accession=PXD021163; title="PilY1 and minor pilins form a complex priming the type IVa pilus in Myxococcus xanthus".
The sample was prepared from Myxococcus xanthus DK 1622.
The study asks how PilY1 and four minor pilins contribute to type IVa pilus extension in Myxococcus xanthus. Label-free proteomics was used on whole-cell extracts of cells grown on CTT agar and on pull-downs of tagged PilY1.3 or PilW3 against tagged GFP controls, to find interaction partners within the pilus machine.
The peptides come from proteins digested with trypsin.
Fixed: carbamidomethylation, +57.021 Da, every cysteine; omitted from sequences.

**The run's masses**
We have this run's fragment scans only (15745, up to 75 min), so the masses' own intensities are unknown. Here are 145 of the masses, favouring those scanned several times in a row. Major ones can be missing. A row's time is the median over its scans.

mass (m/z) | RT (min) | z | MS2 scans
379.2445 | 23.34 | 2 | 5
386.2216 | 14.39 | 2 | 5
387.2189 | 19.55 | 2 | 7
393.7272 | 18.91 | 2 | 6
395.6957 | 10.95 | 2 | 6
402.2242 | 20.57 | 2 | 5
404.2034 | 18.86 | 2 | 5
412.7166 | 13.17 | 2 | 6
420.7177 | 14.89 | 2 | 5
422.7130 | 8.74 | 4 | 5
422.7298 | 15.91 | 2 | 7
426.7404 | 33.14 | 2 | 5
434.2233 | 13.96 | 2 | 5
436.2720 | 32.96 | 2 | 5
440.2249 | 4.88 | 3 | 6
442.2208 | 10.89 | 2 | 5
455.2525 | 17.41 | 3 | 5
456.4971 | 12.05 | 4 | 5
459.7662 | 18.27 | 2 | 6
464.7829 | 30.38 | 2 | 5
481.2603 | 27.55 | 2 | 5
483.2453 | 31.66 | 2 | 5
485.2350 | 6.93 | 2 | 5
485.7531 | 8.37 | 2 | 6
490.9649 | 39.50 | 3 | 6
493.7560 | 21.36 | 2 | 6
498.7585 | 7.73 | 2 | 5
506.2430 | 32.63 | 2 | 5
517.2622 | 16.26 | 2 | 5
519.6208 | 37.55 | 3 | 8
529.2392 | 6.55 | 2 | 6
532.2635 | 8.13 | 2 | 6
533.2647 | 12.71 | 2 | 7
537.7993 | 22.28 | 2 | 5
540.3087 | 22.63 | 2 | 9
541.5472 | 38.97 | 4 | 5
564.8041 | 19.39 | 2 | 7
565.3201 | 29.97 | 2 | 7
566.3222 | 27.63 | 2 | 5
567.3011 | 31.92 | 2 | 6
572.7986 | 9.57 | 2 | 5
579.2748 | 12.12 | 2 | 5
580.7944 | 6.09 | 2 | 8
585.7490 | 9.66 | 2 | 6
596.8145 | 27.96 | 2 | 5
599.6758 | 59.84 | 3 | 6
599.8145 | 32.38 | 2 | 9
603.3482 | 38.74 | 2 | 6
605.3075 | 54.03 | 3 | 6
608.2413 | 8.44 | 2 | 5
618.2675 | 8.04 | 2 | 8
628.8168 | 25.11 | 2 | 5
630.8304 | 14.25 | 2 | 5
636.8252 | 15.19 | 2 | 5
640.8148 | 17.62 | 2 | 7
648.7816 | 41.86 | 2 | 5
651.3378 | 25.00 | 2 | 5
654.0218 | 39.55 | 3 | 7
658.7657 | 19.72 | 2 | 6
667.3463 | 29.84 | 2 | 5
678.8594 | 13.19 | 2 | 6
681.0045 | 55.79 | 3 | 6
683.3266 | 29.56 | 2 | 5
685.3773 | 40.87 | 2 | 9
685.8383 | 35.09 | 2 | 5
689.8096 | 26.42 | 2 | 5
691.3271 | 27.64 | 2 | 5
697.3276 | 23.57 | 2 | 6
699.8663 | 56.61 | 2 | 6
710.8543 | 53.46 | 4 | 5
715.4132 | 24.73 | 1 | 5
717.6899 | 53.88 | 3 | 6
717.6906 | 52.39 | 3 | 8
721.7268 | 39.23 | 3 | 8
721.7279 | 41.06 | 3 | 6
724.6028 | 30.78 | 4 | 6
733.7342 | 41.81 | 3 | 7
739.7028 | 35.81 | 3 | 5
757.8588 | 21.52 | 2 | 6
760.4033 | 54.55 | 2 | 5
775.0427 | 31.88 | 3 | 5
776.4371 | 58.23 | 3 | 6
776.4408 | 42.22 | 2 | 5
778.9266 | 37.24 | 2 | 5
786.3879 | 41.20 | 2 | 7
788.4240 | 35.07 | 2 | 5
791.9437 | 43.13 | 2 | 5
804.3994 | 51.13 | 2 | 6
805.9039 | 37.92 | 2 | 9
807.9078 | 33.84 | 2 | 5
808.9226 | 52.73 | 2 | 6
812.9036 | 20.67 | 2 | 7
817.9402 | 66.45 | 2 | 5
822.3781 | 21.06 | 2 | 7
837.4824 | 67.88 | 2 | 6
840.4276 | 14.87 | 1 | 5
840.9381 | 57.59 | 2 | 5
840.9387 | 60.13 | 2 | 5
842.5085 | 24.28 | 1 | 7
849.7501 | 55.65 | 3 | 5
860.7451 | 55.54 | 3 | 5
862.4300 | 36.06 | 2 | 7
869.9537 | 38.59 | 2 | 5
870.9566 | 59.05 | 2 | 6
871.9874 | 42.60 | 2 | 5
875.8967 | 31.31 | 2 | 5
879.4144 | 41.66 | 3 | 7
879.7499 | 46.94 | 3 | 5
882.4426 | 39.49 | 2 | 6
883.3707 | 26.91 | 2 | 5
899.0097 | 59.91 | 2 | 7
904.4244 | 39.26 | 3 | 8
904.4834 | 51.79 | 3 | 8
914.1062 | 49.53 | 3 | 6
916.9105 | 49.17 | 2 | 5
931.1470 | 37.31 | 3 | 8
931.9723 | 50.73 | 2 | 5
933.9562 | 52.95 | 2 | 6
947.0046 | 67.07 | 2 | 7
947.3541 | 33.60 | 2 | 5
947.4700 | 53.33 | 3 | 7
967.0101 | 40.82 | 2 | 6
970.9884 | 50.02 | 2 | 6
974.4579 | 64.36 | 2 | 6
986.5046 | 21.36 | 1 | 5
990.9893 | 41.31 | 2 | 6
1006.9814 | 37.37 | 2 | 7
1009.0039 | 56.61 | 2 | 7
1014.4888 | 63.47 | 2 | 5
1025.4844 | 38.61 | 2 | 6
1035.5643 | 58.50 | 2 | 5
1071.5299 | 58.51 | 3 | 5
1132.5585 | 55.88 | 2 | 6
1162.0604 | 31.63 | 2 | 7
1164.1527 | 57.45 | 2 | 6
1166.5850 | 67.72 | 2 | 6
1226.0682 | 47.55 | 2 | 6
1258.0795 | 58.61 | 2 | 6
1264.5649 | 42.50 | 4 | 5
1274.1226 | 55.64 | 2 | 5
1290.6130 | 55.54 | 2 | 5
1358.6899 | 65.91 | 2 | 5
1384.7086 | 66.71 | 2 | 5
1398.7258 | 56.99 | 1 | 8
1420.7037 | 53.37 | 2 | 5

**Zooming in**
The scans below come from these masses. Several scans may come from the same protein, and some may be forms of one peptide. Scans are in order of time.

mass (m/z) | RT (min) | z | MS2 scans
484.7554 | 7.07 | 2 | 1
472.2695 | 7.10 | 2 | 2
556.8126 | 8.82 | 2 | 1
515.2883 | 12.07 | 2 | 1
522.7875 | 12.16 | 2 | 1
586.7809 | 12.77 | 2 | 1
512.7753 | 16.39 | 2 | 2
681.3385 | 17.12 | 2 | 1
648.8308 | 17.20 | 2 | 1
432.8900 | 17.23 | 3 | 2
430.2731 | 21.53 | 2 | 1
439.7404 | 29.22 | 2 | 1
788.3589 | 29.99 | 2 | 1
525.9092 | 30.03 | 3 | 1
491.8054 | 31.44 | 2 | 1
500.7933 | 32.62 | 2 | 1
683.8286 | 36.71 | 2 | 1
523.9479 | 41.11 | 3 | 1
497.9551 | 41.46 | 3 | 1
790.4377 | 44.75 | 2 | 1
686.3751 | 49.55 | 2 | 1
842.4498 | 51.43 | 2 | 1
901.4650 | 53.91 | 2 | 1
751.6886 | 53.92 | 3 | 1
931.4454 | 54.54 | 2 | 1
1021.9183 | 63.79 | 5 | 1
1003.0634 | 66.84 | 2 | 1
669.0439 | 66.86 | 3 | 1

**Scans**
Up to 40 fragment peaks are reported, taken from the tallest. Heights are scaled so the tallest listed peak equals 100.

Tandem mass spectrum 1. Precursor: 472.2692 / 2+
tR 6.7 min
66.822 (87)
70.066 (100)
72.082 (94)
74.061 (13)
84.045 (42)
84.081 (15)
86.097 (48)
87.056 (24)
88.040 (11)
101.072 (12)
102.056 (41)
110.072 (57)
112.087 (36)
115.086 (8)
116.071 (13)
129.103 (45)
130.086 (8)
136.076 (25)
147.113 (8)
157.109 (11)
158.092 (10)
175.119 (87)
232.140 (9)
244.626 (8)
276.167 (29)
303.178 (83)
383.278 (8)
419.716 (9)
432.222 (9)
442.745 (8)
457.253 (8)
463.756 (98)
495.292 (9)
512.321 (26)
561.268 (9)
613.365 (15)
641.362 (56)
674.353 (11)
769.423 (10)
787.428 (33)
Peptide call: RILEEQR (0.99)
Protein: Uncharacterized protein (MXAN_0910, Q1DDV2)
Peak labels: 84.05 -> E-H2O immonium | 86.10 -> L/I immonium | 101.07 -> Q immonium | 102.06 -> E immonium | 112.09 -> R-NH3 immonium | 157.11 -> y1-H2O | 158.09 -> y1-NH3 | 175.12 -> y1 | 303.18 -> y2 | 383.28 -> b3 | 432.22 -> y3 | 463.76 -> precursor-NH3++ | 495.29 -> b4-NH3 | 512.32 -> b4 | 561.27 -> y4 | 613.37 -> a5 | 641.36 -> b5 | 674.35 -> y5 | 769.42 -> b6 | 787.43 -> y6

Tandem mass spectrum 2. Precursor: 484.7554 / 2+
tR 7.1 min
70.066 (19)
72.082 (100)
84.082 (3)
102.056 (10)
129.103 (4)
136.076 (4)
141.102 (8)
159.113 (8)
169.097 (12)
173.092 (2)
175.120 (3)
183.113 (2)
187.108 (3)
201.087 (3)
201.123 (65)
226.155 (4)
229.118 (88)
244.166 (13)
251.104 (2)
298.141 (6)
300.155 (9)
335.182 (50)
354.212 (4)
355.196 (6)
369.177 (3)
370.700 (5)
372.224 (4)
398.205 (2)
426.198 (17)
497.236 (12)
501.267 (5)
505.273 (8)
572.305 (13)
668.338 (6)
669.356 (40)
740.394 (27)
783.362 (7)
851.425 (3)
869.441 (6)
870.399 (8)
Peptide call: VEAPAEQPK (0.99)
Protein: Peptidase, M16 (Pitrilysin) family (MXAN_1623, Q1DBU8)
Peak labels: 70.07 -> P immonium | 72.08 -> V immonium | 84.08 -> K-NH3 immonium | 102.06 -> E immonium | 129.10 -> y1-H2O | 141.10 -> internal-AP-CO | 169.10 -> internal-AP | 173.09 -> internal-EA-CO | 201.09 -> internal-EA | 201.12 -> a2 | 226.16 -> y2-H2O | 229.12 -> b2 | 244.17 -> y2 | 298.14 -> internal-EAP | 300.16 -> b3 | 335.18 -> y6++ | 354.21 -> y3-H2O | 355.20 -> y3-NH3 | 369.18 -> internal-EAPA | 370.70 -> y7++ | 372.22 -> y3 | 426.20 -> internal-PAEQ | 501.27 -> y4 | 572.31 -> y5 | 669.36 -> y6 | 740.39 -> y7 | 851.43 -> y8-H2O | 869.44 -> y8
Further peaks fit a co-eluting peptide: VSDYGTATR [z=2] - 175.12 -> y1 | 187.11 -> b2 | 505.27 -> y5 | 668.34 -> y6 | 783.36 -> y7 | 870.40 -> y8

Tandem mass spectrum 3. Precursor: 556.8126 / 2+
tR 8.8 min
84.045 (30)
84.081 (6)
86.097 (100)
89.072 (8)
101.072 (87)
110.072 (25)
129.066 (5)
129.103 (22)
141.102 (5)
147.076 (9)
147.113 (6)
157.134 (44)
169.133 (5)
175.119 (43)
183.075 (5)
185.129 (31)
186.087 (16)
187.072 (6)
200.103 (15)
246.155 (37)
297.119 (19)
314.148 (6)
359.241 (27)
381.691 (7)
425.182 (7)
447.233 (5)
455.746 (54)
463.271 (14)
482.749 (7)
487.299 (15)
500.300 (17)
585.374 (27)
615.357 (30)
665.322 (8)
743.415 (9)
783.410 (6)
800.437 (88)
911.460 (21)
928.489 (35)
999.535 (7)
Peptide call: LAQGQQQLAR (0.99)
Protein: Adventurous gliding motility protein (MXAN_2915, Q1D897)
Peak labels: 84.05 -> Q-NH3 immonium | 86.10 -> L/I immonium | 101.07 -> Q immonium | 157.13 -> a2 | 175.12 -> y1 | 185.13 -> b2 | 186.09 -> internal-QG | 200.10 -> internal-AQ | 246.16 -> y2 | 314.15 -> internal-QGQ | 359.24 -> y3 | 487.30 -> y4 | 615.36 -> y5 | 743.42 -> y6 | 783.41 -> y7-NH3 | 800.44 -> y7 | 928.49 -> y8 | 999.54 -> y9

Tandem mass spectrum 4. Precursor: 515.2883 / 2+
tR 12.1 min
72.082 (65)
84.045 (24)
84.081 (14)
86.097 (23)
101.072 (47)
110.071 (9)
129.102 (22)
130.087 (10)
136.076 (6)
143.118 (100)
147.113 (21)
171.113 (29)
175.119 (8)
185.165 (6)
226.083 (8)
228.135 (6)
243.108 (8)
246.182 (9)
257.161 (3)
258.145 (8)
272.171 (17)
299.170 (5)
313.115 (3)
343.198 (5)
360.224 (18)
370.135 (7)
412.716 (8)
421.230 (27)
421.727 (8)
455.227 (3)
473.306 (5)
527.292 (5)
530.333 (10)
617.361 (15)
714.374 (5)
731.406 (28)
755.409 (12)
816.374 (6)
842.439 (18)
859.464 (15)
Peptide call: AVQNSGLNVK (0.99)
Protein: Lipoprotein (MXAN_5700, Q1D0I5)
Peak labels: 72.08 -> V immonium | 84.05 -> Q-NH3 immonium | 84.08 -> K-NH3 immonium | 86.10 -> L/I immonium | 101.07 -> Q immonium | 129.10 -> y1-H2O | 130.09 -> y1-NH3 | 143.12 -> a2 | 147.11 -> y1 | 171.11 -> b2 | 228.14 -> internal-VQ | 243.11 -> internal-QN | 246.18 -> y2 | 258.15 -> internal-SGL | 299.17 -> b3 | 343.20 -> y3-NH3 | 360.22 -> y3 | 421.23 -> y8-H2O++ | 421.73 -> y8-NH3++ | 473.31 -> y4 | 530.33 -> y5 | 617.36 -> y6 | 714.37 -> y7-NH3 | 731.41 -> y7 | 842.44 -> y8-NH3 | 859.46 -> y8

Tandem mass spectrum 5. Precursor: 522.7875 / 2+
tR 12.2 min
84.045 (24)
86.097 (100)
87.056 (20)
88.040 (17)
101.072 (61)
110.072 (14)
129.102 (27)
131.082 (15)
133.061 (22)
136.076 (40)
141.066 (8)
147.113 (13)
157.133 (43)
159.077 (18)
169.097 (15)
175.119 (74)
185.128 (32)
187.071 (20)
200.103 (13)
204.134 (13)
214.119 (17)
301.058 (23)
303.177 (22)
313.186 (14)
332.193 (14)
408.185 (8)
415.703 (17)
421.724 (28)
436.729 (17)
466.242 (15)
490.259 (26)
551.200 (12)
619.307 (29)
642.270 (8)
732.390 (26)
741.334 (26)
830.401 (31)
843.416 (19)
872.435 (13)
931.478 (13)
Peptide call: LAQLESAQGK (0.99)
Protein: Adventurous gliding motility protein (MXAN_2915, Q1D897)
Peak labels: 84.05 -> E-H2O immonium | 86.10 -> L/I immonium | 101.07 -> Q immonium | 129.10 -> y1-H2O | 147.11 -> y1 | 157.13 -> a2 | 185.13 -> b2 | 204.13 -> y2 | 313.19 -> b3 | 332.19 -> y3 | 421.72 -> y8-H2O++ | 466.24 -> y9++ | 490.26 -> y5 | 619.31 -> y6 | 732.39 -> y7 | 843.42 -> y8-NH3 | 931.48 -> y9

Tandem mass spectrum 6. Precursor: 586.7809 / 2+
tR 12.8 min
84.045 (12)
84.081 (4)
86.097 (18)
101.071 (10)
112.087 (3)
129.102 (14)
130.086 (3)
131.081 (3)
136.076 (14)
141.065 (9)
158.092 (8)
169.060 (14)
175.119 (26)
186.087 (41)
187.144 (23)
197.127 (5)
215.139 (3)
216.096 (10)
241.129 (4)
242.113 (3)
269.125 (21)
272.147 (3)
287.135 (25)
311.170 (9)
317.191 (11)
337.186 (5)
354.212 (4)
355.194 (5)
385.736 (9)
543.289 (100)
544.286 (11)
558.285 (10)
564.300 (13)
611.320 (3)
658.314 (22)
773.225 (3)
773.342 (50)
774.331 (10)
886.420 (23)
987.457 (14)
Peptide call: ANTLDDPEAAR (0.99)
Protein: Uncharacterized protein (BHS09_28535, A0AAE6KUP2)
Peak labels: 84.05 -> E-H2O immonium | 86.10 -> L/I immonium | 112.09 -> R-NH3 immonium | 158.09 -> a2 | 169.06 -> b2-NH3 | 175.12 -> y1 | 186.09 -> b2 | 187.14 -> internal-TL-CO | 197.13 -> internal-TL-H2O | 215.14 -> internal-TL | 216.10 -> internal-NT | 269.13 -> b3-H2O | 272.15 -> y5++ | 287.14 -> b3 | 317.19 -> y3 | 543.29 -> y5 | 658.31 -> y6 | 773.34 -> y7 | 886.42 -> y8

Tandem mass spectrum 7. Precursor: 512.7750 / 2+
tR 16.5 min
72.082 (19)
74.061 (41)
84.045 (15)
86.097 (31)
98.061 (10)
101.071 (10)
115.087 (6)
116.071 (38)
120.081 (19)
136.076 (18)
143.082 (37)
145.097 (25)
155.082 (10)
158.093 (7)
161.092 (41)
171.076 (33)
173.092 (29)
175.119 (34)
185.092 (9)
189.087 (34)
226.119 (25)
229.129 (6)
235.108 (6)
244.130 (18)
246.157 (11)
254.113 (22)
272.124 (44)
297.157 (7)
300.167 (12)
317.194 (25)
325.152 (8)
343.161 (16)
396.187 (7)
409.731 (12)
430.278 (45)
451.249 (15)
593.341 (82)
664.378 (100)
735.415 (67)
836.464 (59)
Peptide call: STTAAYIAAR (0.99)
Protein: Adenylyl-sulfate kinase (MXAN_4064, Q1D531)
Peak labels: 74.06 -> T immonium | 86.10 -> L/I immonium | 115.09 -> internal-AA-CO | 136.08 -> Y immonium | 143.08 -> internal-AA | 145.10 -> internal-TA-CO | 155.08 -> internal-TA-H2O | 158.09 -> y1-NH3 | 161.09 -> a2 | 171.08 -> b2-H2O | 173.09 -> internal-TA | 175.12 -> y1 | 189.09 -> b2 | 226.12 -> internal-TAA-H2O | 229.13 -> y2-NH3 | 235.11 -> internal-AY | 244.13 -> internal-TAA | 246.16 -> y2 | 272.12 -> b3-H2O | 300.17 -> y3-NH3 | 317.19 -> y3 | 343.16 -> b4-H2O | 409.73 -> y8-H2O++ | 430.28 -> y4 | 593.34 -> y5 | 664.38 -> y6 | 735.42 -> y7 | 836.46 -> y8

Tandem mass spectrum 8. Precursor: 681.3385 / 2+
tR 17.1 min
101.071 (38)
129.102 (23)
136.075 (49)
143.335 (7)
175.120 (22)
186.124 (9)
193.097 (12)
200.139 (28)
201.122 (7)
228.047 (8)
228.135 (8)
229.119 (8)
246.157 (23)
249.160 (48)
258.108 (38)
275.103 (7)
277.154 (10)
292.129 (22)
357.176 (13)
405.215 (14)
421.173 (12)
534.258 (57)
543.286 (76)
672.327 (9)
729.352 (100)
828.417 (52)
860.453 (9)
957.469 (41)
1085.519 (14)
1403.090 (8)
Peptide call: IYQEVGEPAEAR (0.99)
Protein: Adventurous gliding motility protein (MXAN_2915, Q1D897)
Peak labels: 101.07 -> Q immonium | 136.08 -> Y immonium | 175.12 -> y1 | 201.12 -> internal-EV-CO | 229.12 -> internal-EV | 246.16 -> y2 | 249.16 -> a2 | 258.11 -> internal-QE | 277.15 -> b2 | 292.13 -> internal-YQ | 357.18 -> internal-QEV | 405.22 -> b3 | 421.17 -> internal-YQE | 534.26 -> b4 | 543.29 -> y5 | 672.33 -> y6 | 729.35 -> y7 | 828.42 -> y8 | 957.47 -> y9 | 1085.52 -> y10

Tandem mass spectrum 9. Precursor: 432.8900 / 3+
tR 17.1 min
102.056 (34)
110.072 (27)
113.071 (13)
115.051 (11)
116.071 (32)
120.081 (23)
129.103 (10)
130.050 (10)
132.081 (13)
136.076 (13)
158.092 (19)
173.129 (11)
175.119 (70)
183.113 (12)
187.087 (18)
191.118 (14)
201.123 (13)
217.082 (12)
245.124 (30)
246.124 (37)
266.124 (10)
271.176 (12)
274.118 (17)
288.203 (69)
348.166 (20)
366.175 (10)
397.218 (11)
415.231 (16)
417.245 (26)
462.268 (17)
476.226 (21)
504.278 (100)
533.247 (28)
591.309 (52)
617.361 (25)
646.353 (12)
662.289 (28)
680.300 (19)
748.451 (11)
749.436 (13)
Peptide call: EVHQGELSELR (0.99)
Protein: Na(+)/H(+) antiporter NhaA 2 (nhaA2, Q1CZI3)
Peak labels: 102.06 -> a1 | 110.07 -> H immonium | 158.09 -> y1-NH3 | 175.12 -> y1 | 201.12 -> a2 | 217.08 -> internal-SE | 266.12 -> internal-HQ | 271.18 -> y2-NH3 | 288.20 -> y2 | 348.17 -> b3-H2O | 366.18 -> b3 | 417.25 -> y3 | 476.23 -> b4-H2O | 504.28 -> y4 | 533.25 -> b5-H2O | 617.36 -> y5 | 662.29 -> b6-H2O | 680.30 -> b6

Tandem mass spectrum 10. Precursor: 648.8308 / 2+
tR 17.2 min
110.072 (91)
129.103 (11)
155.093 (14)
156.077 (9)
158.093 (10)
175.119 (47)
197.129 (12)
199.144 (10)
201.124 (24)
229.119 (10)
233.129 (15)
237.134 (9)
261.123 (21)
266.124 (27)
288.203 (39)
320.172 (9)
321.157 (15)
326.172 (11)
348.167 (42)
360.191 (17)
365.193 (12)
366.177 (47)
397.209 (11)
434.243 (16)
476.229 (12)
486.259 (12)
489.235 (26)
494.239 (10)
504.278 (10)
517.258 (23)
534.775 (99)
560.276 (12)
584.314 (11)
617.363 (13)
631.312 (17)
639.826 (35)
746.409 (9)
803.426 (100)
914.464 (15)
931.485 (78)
Same neutral mass as scan 9, in a different charge state and at about the same time. The peaks in common include that scan's b3, y1, y2, y4 and y5.
Peptide call: EVHQGELSELR (0.99)
Protein: Na(+)/H(+) antiporter NhaA 2 (nhaA2, Q1CZI3)
Peak labels: 110.07 -> H immonium | 158.09 -> y1-NH3 | 175.12 -> y1 | 201.12 -> a2 | 229.12 -> b2 | 237.13 -> internal-VH | 266.12 -> internal-HQ | 288.20 -> y2 | 348.17 -> b3-H2O | 365.19 -> y6-NH3++ | 366.18 -> b3 | 476.23 -> b4-H2O | 494.24 -> b4 | 504.28 -> y4 | 534.78 -> y9++ | 584.31 -> y10++ | 617.36 -> y5 | 639.83 -> precursor-H2O++ | 746.41 -> y6 | 803.43 -> y7 | 914.46 -> y8-NH3 | 931.49 -> y8

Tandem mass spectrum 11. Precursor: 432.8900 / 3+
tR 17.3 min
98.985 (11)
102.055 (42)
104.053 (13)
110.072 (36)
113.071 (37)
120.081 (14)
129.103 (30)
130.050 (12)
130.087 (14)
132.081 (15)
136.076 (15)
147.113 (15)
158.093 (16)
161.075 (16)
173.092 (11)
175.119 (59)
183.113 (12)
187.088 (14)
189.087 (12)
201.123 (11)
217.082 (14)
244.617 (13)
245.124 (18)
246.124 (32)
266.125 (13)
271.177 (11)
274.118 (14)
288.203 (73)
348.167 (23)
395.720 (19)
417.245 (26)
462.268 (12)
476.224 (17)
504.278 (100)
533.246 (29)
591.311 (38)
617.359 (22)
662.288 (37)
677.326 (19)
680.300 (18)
Same precursor as scan 9 and at about the same time. Recurring here: that scan's b6, y1, y2, y3, y4 and y5.
Peptide call: EVHQGELSELR (0.99)
Protein: Na(+)/H(+) antiporter NhaA 2 (nhaA2, Q1CZI3)
Peak labels: 102.06 -> a1 | 110.07 -> H immonium | 158.09 -> y1-NH3 | 175.12 -> y1 | 189.09 -> internal-SE-CO | 201.12 -> a2 | 217.08 -> internal-SE | 266.13 -> internal-HQ | 271.18 -> y2-NH3 | 288.20 -> y2 | 348.17 -> b3-H2O | 417.25 -> y3 | 476.22 -> b4-H2O | 504.28 -> y4 | 533.25 -> b5-H2O | 617.36 -> y5 | 662.29 -> b6-H2O | 680.30 -> b6

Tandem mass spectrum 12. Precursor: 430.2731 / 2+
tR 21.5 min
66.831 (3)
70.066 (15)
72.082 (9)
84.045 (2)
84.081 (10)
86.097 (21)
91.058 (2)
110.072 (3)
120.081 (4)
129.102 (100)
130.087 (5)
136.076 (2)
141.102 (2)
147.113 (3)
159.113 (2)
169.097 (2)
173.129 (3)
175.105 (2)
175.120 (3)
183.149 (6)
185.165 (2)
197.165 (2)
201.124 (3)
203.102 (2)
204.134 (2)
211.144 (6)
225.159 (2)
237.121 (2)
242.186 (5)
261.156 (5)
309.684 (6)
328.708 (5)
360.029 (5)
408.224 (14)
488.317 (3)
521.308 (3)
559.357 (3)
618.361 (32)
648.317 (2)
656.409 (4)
Peptide call: LKPIFGGK (0.99)
Protein: DNA topoisomerase domain protein (MXAN_1532, Q1DC39)
Peak labels: 70.07 -> P immonium | 84.08 -> K-NH3 immonium | 86.10 -> L/I immonium | 120.08 -> F immonium | 129.10 -> y1-H2O | 130.09 -> y1-NH3 | 147.11 -> y1 | 183.15 -> internal-PI-CO | 204.13 -> y2 | 211.14 -> internal-PI | 225.16 -> b2-NH3 | 242.19 -> b2 | 261.16 -> y3 | 309.68 -> y6++ | 328.71 -> b6++ | 408.22 -> y4 | 521.31 -> y5 | 618.36 -> y6 | 656.41 -> b6

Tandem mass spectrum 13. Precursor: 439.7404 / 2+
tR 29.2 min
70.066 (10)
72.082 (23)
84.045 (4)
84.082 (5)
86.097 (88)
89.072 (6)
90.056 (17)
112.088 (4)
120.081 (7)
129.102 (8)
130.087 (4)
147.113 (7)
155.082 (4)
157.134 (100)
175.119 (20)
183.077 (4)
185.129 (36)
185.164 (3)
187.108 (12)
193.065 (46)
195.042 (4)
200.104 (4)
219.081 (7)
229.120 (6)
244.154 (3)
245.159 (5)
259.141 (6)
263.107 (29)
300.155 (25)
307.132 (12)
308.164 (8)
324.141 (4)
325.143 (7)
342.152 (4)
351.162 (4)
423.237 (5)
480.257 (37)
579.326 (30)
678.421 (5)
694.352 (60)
Peptide call: ALDVGFTR (0.99)
Protein: Uncharacterized protein (MXAN_0910, Q1DDV2)
Peak labels: 72.08 -> V immonium | 86.10 -> L/I immonium | 112.09 -> R-NH3 immonium | 120.08 -> F immonium | 157.13 -> a2 | 175.12 -> y1 | 185.13 -> b2 | 229.12 -> internal-LD | 259.14 -> y2-NH3 | 300.16 -> b3 | 423.24 -> y3 | 480.26 -> y4 | 579.33 -> y5 | 694.35 -> y6

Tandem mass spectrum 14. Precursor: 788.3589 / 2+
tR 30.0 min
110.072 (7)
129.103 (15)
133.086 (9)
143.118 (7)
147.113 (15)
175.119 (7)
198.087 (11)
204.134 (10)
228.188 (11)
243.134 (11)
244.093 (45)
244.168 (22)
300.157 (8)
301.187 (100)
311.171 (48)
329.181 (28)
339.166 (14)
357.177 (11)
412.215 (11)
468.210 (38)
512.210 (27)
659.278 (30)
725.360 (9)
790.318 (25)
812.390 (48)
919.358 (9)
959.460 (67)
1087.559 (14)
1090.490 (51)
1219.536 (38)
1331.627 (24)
Peptide call: EGGLEMFSSAHEPGK (0.99)
Protein: Uncharacterized protein (MXAN_0910, Q1DDV2)
Peak labels: 110.07 -> H immonium | 129.10 -> y1-H2O | 147.11 -> y1 | 204.13 -> y2 | 243.13 -> internal-LE | 244.09 -> b3 | 300.16 -> internal-GLE | 301.19 -> y3 | 329.18 -> a4 | 339.17 -> b4-H2O | 357.18 -> b4 | 412.22 -> y4-H2O | 468.21 -> b5-H2O | 725.36 -> y7 | 812.39 -> y8 | 959.46 -> y9 | 1090.49 -> y10 | 1219.54 -> y11

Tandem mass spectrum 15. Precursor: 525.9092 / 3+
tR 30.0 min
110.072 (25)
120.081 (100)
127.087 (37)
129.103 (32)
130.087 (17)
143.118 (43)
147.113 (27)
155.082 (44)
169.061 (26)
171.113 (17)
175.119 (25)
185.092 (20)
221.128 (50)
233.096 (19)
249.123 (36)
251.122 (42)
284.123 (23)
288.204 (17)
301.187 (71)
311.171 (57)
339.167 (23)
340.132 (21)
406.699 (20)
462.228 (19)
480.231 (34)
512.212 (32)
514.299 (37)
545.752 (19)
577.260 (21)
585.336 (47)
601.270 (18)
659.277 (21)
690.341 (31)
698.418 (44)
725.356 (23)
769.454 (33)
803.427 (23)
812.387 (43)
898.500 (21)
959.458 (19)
The same neutral mass as scan 14, at another charge and at about the same time. Shared peaks include that scan's y1, y3, y7, y8 and y9.
Peptide call: EGGLEMFSSAHEPGK (0.90)
Protein: Uncharacterized protein (MXAN_0910, Q1DDV2)
Peak labels: 110.07 -> H immonium | 120.08 -> F immonium | 129.10 -> y1-H2O | 130.09 -> y1-NH3 | 147.11 -> y1 | 169.06 -> b2-H2O | 284.12 -> internal-EPG | 301.19 -> y3 | 339.17 -> b4-H2O | 406.70 -> y8++ | 480.23 -> y9++ | 545.75 -> y10++ | 601.27 -> y11-H2O++ | 725.36 -> y7 | 812.39 -> y8 | 959.46 -> y9

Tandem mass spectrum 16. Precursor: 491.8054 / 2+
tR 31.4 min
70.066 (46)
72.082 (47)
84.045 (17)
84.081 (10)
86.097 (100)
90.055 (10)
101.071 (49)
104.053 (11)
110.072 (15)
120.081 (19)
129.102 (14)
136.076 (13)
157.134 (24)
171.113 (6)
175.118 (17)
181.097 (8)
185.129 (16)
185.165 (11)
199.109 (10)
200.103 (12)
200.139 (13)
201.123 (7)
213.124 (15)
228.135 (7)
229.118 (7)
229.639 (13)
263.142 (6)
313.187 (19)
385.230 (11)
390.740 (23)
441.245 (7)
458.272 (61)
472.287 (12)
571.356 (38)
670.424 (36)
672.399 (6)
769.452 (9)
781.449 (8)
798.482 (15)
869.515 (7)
Peptide call: LAQVLPSVR (0.99)
Protein: Uncharacterized protein (MXAN_0910, Q1DDV2)
Peak labels: 70.07 -> P immonium | 72.08 -> V immonium | 84.05 -> Q-NH3 immonium | 86.10 -> L/I immonium | 101.07 -> Q immonium | 157.13 -> a2 | 175.12 -> y1 | 185.13 -> b2 | 200.10 -> internal-AQ | 200.14 -> internal-QV-CO | 228.14 -> internal-QV | 229.64 -> y4++ | 313.19 -> b3 | 390.74 -> y7-H2O++ | 441.25 -> y4-NH3 | 458.27 -> y4 | 571.36 -> y5 | 670.42 -> y6 | 781.45 -> y7-NH3 | 798.48 -> y7 | 869.52 -> y8

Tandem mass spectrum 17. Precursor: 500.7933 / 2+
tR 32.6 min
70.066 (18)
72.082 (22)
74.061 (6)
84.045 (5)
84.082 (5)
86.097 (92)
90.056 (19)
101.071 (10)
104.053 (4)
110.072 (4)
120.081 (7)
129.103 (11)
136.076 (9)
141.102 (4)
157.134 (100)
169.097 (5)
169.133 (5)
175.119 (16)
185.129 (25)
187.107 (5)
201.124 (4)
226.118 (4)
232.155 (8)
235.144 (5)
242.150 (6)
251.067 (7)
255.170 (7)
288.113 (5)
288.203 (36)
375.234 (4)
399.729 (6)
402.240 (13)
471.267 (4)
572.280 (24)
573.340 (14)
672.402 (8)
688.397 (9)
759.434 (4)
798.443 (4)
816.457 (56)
Peptide call: ALQAELSLR (0.99)
Protein: Lipoprotein (MXAN_5700, Q1D0I5)
Peak labels: 84.05 -> E-H2O immonium | 86.10 -> L/I immonium | 101.07 -> Q immonium | 157.13 -> a2 | 175.12 -> y1 | 185.13 -> b2 | 201.12 -> internal-LS | 242.15 -> internal-LQ | 288.20 -> y2 | 375.23 -> y3 | 399.73 -> y7-H2O++ | 688.40 -> y6 | 798.44 -> y7-H2O | 816.46 -> y7

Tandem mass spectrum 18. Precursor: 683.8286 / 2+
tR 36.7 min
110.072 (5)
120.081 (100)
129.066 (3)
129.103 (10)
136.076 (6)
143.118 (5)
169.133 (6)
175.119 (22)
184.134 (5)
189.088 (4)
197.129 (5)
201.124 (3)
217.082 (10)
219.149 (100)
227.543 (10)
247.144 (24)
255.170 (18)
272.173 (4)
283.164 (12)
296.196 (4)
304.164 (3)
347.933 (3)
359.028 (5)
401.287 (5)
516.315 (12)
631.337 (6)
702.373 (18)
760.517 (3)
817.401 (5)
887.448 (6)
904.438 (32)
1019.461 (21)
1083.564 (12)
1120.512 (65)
Peptide call: FVTDSDADDILR (0.99)
Protein: Radical SAM core domain-containing protein (MXAN_6263, Q1CYY1)
Peak labels: 120.08 -> F immonium | 175.12 -> y1 | 189.09 -> internal-TD-CO | 201.12 -> internal-VT | 217.08 -> internal-TD | 219.15 -> a2 | 247.14 -> b2 | 401.29 -> y3 | 516.32 -> y4 | 631.34 -> y5 | 702.37 -> y6 | 817.40 -> y7 | 904.44 -> y8 | 1019.46 -> y9 | 1120.51 -> y10

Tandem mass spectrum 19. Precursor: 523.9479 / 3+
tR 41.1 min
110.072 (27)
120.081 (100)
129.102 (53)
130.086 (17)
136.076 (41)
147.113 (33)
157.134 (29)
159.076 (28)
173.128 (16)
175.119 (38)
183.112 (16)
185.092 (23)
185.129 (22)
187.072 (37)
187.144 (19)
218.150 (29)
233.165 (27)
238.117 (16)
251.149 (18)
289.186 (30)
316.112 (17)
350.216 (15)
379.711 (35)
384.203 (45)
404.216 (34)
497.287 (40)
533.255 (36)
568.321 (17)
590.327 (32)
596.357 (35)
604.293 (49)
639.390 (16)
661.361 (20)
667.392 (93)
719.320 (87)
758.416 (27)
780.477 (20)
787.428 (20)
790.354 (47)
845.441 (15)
Peptide call: FVHLVALADAEDAAK (0.99)
Protein: Lipoprotein (MXAN_5700, Q1D0I5)
Peak labels: 110.07 -> H immonium | 120.08 -> F immonium | 129.10 -> y1-H2O | 130.09 -> y1-NH3 | 147.11 -> y1 | 157.13 -> internal-AL-CO | 159.08 -> internal-AD-CO | 185.13 -> internal-AL | 187.07 -> internal-AD | 218.15 -> y2 | 251.15 -> internal-HL | 289.19 -> y3 | 316.11 -> internal-DAE | 350.22 -> internal-VHL | 384.20 -> b3 | 404.22 -> y4 | 497.29 -> b4 | 533.26 -> y5 | 596.36 -> b5 | 604.29 -> y6 | 667.39 -> b6 | 719.32 -> y7 | 780.48 -> b7 | 790.35 -> y8

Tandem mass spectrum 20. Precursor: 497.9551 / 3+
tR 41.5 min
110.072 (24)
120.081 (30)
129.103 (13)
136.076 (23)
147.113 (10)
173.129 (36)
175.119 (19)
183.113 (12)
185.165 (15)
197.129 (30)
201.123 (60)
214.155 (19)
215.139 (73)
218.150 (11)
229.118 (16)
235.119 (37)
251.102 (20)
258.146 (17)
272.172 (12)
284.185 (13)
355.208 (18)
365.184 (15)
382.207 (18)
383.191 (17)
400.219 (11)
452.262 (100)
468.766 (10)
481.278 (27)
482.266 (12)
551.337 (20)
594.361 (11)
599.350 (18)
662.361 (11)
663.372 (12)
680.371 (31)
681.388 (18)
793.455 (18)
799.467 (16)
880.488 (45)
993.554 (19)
Peptide call: QLSAVISLEVPHAK (0.99)
Protein: Adenylate kinase (adk, Q1D754)
Peak labels: 110.07 -> H immonium | 129.10 -> y1-H2O | 147.11 -> y1 | 197.13 -> internal-VP | 201.12 -> y2-NH3 | 214.16 -> a2 | 218.15 -> y2 | 229.12 -> internal-EV | 235.12 -> internal-PH | 258.15 -> internal-SAV | 355.21 -> y3 | 382.21 -> b4-H2O | 383.19 -> b4-NH3 | 400.22 -> b4 | 452.26 -> y4 | 481.28 -> b5-H2O | 482.27 -> b5-NH3 | 594.36 -> b6-H2O | 662.36 -> y6-H2O | 680.37 -> y6 | 681.39 -> b7-H2O | 793.46 -> y7 | 880.49 -> y8

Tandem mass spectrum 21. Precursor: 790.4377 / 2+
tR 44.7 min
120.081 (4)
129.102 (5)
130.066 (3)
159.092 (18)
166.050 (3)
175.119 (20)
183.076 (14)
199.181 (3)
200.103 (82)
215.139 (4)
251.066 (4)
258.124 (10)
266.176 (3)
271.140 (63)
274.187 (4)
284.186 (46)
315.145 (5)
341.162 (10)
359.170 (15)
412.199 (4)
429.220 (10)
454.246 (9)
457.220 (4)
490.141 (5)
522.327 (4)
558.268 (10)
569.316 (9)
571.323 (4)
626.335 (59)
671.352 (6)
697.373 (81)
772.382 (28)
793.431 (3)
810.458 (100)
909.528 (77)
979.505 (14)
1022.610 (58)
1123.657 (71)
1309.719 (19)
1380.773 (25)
Peptide call: AQAWTLVLAGGTHVR (0.99)
Protein: Uncharacterized protein (MXAN_0910, Q1DDV2)
Peak labels: 159.09 -> W immonium | 175.12 -> y1 | 183.08 -> b2-NH3 | 200.10 -> b2 | 215.14 -> internal-TL | 258.12 -> internal-AW | 271.14 -> b3 | 274.19 -> y2 | 341.16 -> internal-AWT-H2O | 359.17 -> internal-AWT | 457.22 -> b4 | 558.27 -> b5 | 569.32 -> y5 | 626.34 -> y6 | 671.35 -> b6 | 697.37 -> y7 | 793.43 -> y8-NH3 | 810.46 -> y8 | 909.53 -> y9 | 1022.61 -> y10 | 1123.66 -> y11 | 1380.77 -> y13

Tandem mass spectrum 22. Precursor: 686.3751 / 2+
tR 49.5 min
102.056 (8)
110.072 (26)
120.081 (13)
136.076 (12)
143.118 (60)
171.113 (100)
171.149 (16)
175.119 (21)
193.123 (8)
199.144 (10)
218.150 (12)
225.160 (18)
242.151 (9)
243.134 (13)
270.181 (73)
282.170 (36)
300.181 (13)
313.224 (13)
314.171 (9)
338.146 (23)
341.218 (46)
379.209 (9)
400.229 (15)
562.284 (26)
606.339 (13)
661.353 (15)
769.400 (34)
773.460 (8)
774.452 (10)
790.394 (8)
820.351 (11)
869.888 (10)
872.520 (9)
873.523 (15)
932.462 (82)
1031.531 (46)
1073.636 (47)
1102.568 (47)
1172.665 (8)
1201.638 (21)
Peptide call: AVVAVYYNIGFR (0.99)
Protein: Peptidase, M16 (Pitrilysin) family (MXAN_1623, Q1DBU8)
Peak labels: 120.08 -> F immonium | 136.08 -> Y immonium | 143.12 -> a2 | 171.11 -> b2 | 171.15 -> internal-VV-CO | 175.12 -> y1 | 199.14 -> internal-VV | 270.18 -> b3 | 313.22 -> a4 | 341.22 -> b4 | 379.21 -> y3 | 606.34 -> y5 | 769.40 -> y6 | 932.46 -> y7 | 1031.53 -> y8 | 1102.57 -> y9 | 1201.64 -> y10

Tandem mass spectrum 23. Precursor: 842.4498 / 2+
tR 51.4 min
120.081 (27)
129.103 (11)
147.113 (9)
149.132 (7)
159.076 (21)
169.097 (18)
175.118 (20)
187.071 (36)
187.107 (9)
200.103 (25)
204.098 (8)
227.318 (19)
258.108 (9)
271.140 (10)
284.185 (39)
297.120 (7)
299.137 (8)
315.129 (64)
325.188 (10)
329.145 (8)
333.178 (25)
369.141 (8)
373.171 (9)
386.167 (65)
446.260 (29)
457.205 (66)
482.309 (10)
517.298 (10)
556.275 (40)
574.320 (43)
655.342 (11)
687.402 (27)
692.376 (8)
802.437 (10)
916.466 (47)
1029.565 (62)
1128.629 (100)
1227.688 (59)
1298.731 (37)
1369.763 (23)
Peptide call: DAQAAVVINDLGALGEK (0.99)
Protein: Lipoprotein (MXAN_5700, Q1D0I5)
Peak labels: 129.10 -> y1-H2O | 147.11 -> y1 | 159.08 -> a2 | 187.07 -> b2 | 200.10 -> internal-AQ | 271.14 -> internal-AQA | 297.12 -> b3-H2O | 315.13 -> b3 | 333.18 -> y3 | 369.14 -> b4-NH3 | 386.17 -> b4 | 446.26 -> y4 | 457.21 -> b5 | 517.30 -> y5 | 556.28 -> b6 | 574.32 -> y6 | 655.34 -> b7 | 687.40 -> y7 | 802.44 -> y8 | 916.47 -> y9 | 1029.57 -> y10 | 1128.63 -> y11 | 1227.69 -> y12 | 1298.73 -> y13 | 1369.76 -> y14

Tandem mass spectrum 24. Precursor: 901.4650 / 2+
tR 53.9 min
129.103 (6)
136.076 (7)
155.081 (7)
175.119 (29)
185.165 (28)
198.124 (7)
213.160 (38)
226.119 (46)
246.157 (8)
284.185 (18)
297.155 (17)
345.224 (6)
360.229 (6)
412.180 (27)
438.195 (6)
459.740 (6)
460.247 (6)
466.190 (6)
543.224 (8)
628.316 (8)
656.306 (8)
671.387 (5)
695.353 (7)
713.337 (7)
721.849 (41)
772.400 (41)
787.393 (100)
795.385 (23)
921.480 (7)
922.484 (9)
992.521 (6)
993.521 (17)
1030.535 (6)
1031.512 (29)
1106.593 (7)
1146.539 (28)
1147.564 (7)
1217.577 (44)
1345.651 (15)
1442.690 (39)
Peptide call: LVFPQADMLPTEDVAR (0.99)
Protein: Radical SAM core domain-containing protein (MXAN_6263, Q1CYY1)
Peak labels: 175.12 -> y1 | 185.17 -> a2 | 198.12 -> internal-PQ-CO | 213.16 -> b2 | 226.12 -> internal-PQ | 246.16 -> y2 | 297.16 -> internal-PQA | 345.22 -> y3 | 360.23 -> b3 | 412.18 -> internal-PQAD | 460.25 -> y4 | 543.22 -> internal-PQADM | 656.31 -> internal-PQADML | 713.34 -> y13-NH3++ | 721.85 -> y13++ | 787.39 -> y7 | 795.39 -> y14++ | 1031.51 -> y9 | 1146.54 -> y10 | 1217.58 -> y11 | 1345.65 -> y12 | 1442.69 -> y13

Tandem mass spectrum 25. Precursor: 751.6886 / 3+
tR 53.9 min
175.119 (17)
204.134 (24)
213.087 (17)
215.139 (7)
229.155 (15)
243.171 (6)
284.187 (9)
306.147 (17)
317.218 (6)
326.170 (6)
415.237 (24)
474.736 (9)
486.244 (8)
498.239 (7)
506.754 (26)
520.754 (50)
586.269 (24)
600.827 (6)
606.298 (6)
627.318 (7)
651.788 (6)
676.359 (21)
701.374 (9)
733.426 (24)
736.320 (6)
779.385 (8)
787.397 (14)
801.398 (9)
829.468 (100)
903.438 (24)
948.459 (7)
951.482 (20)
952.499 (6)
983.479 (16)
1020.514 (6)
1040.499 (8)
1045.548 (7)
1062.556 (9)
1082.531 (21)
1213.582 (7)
Peptide call: TGFAHLFEHMMFQGSTNLGK (0.90)
Protein: Peptidase, M16 (Pitrilysin) family (MXAN_1623, Q1DBU8)
Peak labels: 204.13 -> y2 | 306.15 -> b3 | 317.22 -> y3 | 520.75 -> b9++ | 586.27 -> b10++ | 627.32 -> b6 | 651.79 -> b11++ | 676.36 -> y7 | 787.40 -> y8-NH3 | 903.44 -> b8 | 951.48 -> y9 | 1040.50 -> b9 | 1082.53 -> y10 | 1213.58 -> y11

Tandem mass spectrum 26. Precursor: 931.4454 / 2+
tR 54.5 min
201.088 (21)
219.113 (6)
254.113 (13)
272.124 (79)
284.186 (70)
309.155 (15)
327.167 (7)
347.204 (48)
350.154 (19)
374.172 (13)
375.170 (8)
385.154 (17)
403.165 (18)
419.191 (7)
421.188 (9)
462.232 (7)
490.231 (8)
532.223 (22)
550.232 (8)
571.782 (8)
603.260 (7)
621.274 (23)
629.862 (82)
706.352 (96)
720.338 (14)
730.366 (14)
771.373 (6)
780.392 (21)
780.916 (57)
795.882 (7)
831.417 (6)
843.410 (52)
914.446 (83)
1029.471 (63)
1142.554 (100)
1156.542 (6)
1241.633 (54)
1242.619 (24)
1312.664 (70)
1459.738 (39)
Peptide call: EAAMFAVLDAHPFDATR (0.99)
Protein: Uncharacterized protein (MXAN_0910, Q1DDV2)
Peak labels: 201.09 -> b2 | 219.11 -> internal-FA | 254.11 -> b3-H2O | 272.12 -> b3 | 347.20 -> y3 | 350.15 -> internal-AMF | 375.17 -> a4 | 385.15 -> b4-H2O | 403.17 -> b4 | 421.19 -> internal-AAMF | 462.23 -> y4 | 532.22 -> b5-H2O | 550.23 -> b5 | 571.78 -> y10++ | 603.26 -> b6-H2O | 621.27 -> b6 | 706.35 -> y6 | 720.34 -> b7 | 730.37 -> y13++ | 795.88 -> y14++ | 831.42 -> y15++ | 843.41 -> y7 | 914.45 -> y8 | 1029.47 -> y9 | 1142.55 -> y10 | 1156.54 -> b11 | 1241.63 -> y11 | 1312.66 -> y12 | 1459.74 -> y13

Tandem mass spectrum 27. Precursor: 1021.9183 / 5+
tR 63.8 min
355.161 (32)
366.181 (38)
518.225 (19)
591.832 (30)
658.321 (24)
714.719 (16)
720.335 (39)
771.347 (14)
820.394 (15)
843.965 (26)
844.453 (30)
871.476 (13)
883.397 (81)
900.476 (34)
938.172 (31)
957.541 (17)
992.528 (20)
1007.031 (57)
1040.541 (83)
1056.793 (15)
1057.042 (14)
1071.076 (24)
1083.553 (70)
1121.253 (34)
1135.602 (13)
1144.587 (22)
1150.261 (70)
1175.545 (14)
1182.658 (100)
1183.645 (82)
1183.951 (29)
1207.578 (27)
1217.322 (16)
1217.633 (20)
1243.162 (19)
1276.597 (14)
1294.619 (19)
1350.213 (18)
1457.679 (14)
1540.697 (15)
Peptide call: unassigned

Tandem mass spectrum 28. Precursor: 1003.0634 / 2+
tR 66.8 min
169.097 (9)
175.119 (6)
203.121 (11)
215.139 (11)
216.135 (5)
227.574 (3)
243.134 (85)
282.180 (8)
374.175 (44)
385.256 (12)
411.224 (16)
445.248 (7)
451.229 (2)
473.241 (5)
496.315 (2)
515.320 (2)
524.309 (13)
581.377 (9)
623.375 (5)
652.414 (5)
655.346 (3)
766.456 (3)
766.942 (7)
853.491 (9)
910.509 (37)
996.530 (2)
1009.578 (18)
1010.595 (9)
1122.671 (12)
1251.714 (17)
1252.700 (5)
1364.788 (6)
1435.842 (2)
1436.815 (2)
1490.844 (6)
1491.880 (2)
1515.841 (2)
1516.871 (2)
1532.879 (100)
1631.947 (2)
Peptide call: LEMVPALELVGSNAPVPIR (0.99)
Protein: Uncharacterized protein (MXAN_0910, Q1DDV2)
Peak labels: 169.10 -> internal-PA | 175.12 -> y1 | 215.14 -> a2 | 243.13 -> b2 | 282.18 -> internal-PAL | 374.18 -> b3 | 385.26 -> y3 | 411.22 -> internal-PALE | 445.25 -> a4 | 473.24 -> b4 | 524.31 -> internal-PALEL | 581.38 -> y5 | 623.38 -> internal-PALELV | 652.41 -> y6 | 766.46 -> y7 | 766.94 -> y15++ | 853.49 -> y8 | 910.51 -> y9 | 1009.58 -> y10 | 1122.67 -> y11 | 1251.71 -> y12 | 1364.79 -> y13 | 1515.84 -> y15-NH3 | 1532.88 -> y15 | 1631.95 -> y16

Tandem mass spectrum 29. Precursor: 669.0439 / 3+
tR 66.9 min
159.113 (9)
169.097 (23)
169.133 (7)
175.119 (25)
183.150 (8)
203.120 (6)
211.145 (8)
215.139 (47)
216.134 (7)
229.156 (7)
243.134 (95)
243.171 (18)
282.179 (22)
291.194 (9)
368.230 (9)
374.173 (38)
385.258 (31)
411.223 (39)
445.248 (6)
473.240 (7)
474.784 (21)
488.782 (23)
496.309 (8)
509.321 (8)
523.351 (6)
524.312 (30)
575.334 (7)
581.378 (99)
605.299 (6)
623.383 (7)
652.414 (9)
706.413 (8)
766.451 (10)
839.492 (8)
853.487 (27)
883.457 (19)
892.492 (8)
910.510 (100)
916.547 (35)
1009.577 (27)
Same neutral mass as scan 28, at another charge and at about the same time. The peaks in common include scan 28's y1, y3, y5, y6, y7, y8, y9 and y10.
Peptide call: LEMVPALELVGSNAPVPIR (0.99)
Protein: Uncharacterized protein (MXAN_0910, Q1DDV2)
Peak labels: 169.10 -> internal-PA | 175.12 -> y1 | 183.15 -> internal-PI-CO | 211.15 -> internal-PI | 215.14 -> a2 | 243.13 -> b2 | 282.18 -> internal-PAL | 291.19 -> y5++ | 368.23 -> y3-NH3 | 374.17 -> b3 | 385.26 -> y3 | 411.22 -> internal-PALE | 445.25 -> a4 | 473.24 -> b4 | 524.31 -> internal-PALEL | 581.38 -> y5 | 652.41 -> y6 | 766.45 -> y7 | 853.49 -> y8 | 883.46 -> b8 | 892.49 -> y9-H2O | 910.51 -> y9 | 1009.58 -> y10

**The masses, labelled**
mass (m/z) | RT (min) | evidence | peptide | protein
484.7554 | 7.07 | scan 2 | VEAPAEQPK | Peptidase, M16 (Pitrilysin) family (Q1DBU8)
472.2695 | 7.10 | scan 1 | RILEEQR | Uncharacterized protein (Q1DDV2)
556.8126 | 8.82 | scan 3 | LAQGQQQLAR | Adventurous gliding motility protein (Q1D897)
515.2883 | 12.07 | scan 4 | AVQNSGLNVK | Lipoprotein (Q1D0I5)
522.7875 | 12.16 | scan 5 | LAQLESAQGK | Adventurous gliding motility protein (Q1D897)
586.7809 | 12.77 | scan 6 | ANTLDDPEAAR | Uncharacterized protein (A0AAE6KUP2)
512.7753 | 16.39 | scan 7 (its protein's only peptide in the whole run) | STTAAYIAAR | Adenylyl-sulfate kinase (Q1D531) (rests on one peptide)
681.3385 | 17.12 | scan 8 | IYQEVGEPAEAR | Adventurous gliding motility protein (Q1D897)
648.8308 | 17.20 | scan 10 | EVHQGELSELR | nhaA2
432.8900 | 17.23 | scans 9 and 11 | EVHQGELSELR | nhaA2
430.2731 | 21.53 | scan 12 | LKPIFGGK | DNA topoisomerase domain protein (Q1DC39)
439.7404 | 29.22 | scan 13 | ALDVGFTR | Uncharacterized protein (Q1DDV2)
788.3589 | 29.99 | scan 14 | EGGLEMFSSAHEPGK | Uncharacterized protein (Q1DDV2)
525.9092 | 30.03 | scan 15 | EGGLEMFSSAHEPGK | Uncharacterized protein (Q1DDV2)
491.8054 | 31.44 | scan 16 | LAQVLPSVR | Uncharacterized protein (Q1DDV2)
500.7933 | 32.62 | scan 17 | ALQAELSLR | Lipoprotein (Q1D0I5)
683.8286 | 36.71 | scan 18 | FVTDSDADDILR | Radical SAM core domain-containing protein (Q1CYY1)
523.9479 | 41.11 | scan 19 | FVHLVALADAEDAAK | Lipoprotein (Q1D0I5)
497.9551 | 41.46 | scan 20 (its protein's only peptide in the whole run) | QLSAVISLEVPHAK | adk (rests on one peptide)
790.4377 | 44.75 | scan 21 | AQAWTLVLAGGTHVR | Uncharacterized protein (Q1DDV2)
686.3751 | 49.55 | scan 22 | AVVAVYYNIGFR | Peptidase, M16 (Pitrilysin) family (Q1DBU8)
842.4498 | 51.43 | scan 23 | DAQAAVVINDLGALGEK | Lipoprotein (Q1D0I5)
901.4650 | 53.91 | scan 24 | LVFPQADMLPTEDVAR | Radical SAM core domain-containing protein (Q1CYY1)
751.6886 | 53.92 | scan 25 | TGFAHLFEHMMFQGSTNLGK | Peptidase, M16 (Pitrilysin) family (Q1DBU8)
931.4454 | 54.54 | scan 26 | EAAMFAVLDAHPFDATR | Uncharacterized protein (Q1DDV2)
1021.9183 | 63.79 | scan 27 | unlabelled | -
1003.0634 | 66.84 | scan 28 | LEMVPALELVGSNAPVPIR | Uncharacterized protein (Q1DDV2)
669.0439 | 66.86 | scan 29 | LEMVPALELVGSNAPVPIR | Uncharacterized protein (Q1DDV2)

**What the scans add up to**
- Scans 1, 13, 14, 15, 16, 21, 26, 28 and 29: 7 peptides of Uncharacterized protein (MXAN_0910, Q1DDV2). These scans cover residues 57-63, 70-84, 134-150, 199-217, 379-393 and 410-426 of its 507 residues.
- Scans 2, 22 and 25: 3 peptides of Peptidase, M16 (Pitrilysin) family (MXAN_1623, Q1DBU8). These scans cover residues 36-44, 71-82 and 89-108 of its 478 residues.
- Scans 3, 5 and 8: 3 peptides of Adventurous gliding motility protein (MXAN_2915, Q1D897). These scans cover residues 376-385, 565-576 and 908-917 of its 946 residues.
- Scans 4, 17, 19 and 23: 4 peptides of Lipoprotein (MXAN_5700, Q1D0I5). These scans cover residues 44-60, 323-332, 372-386 and 529-537 of its 551 residues.
- Scans 18 and 24: 2 peptides of Radical SAM core domain-containing protein (MXAN_6263, Q1CYY1). These scans cover residues 75-90 and 244-255 of its 442 residues.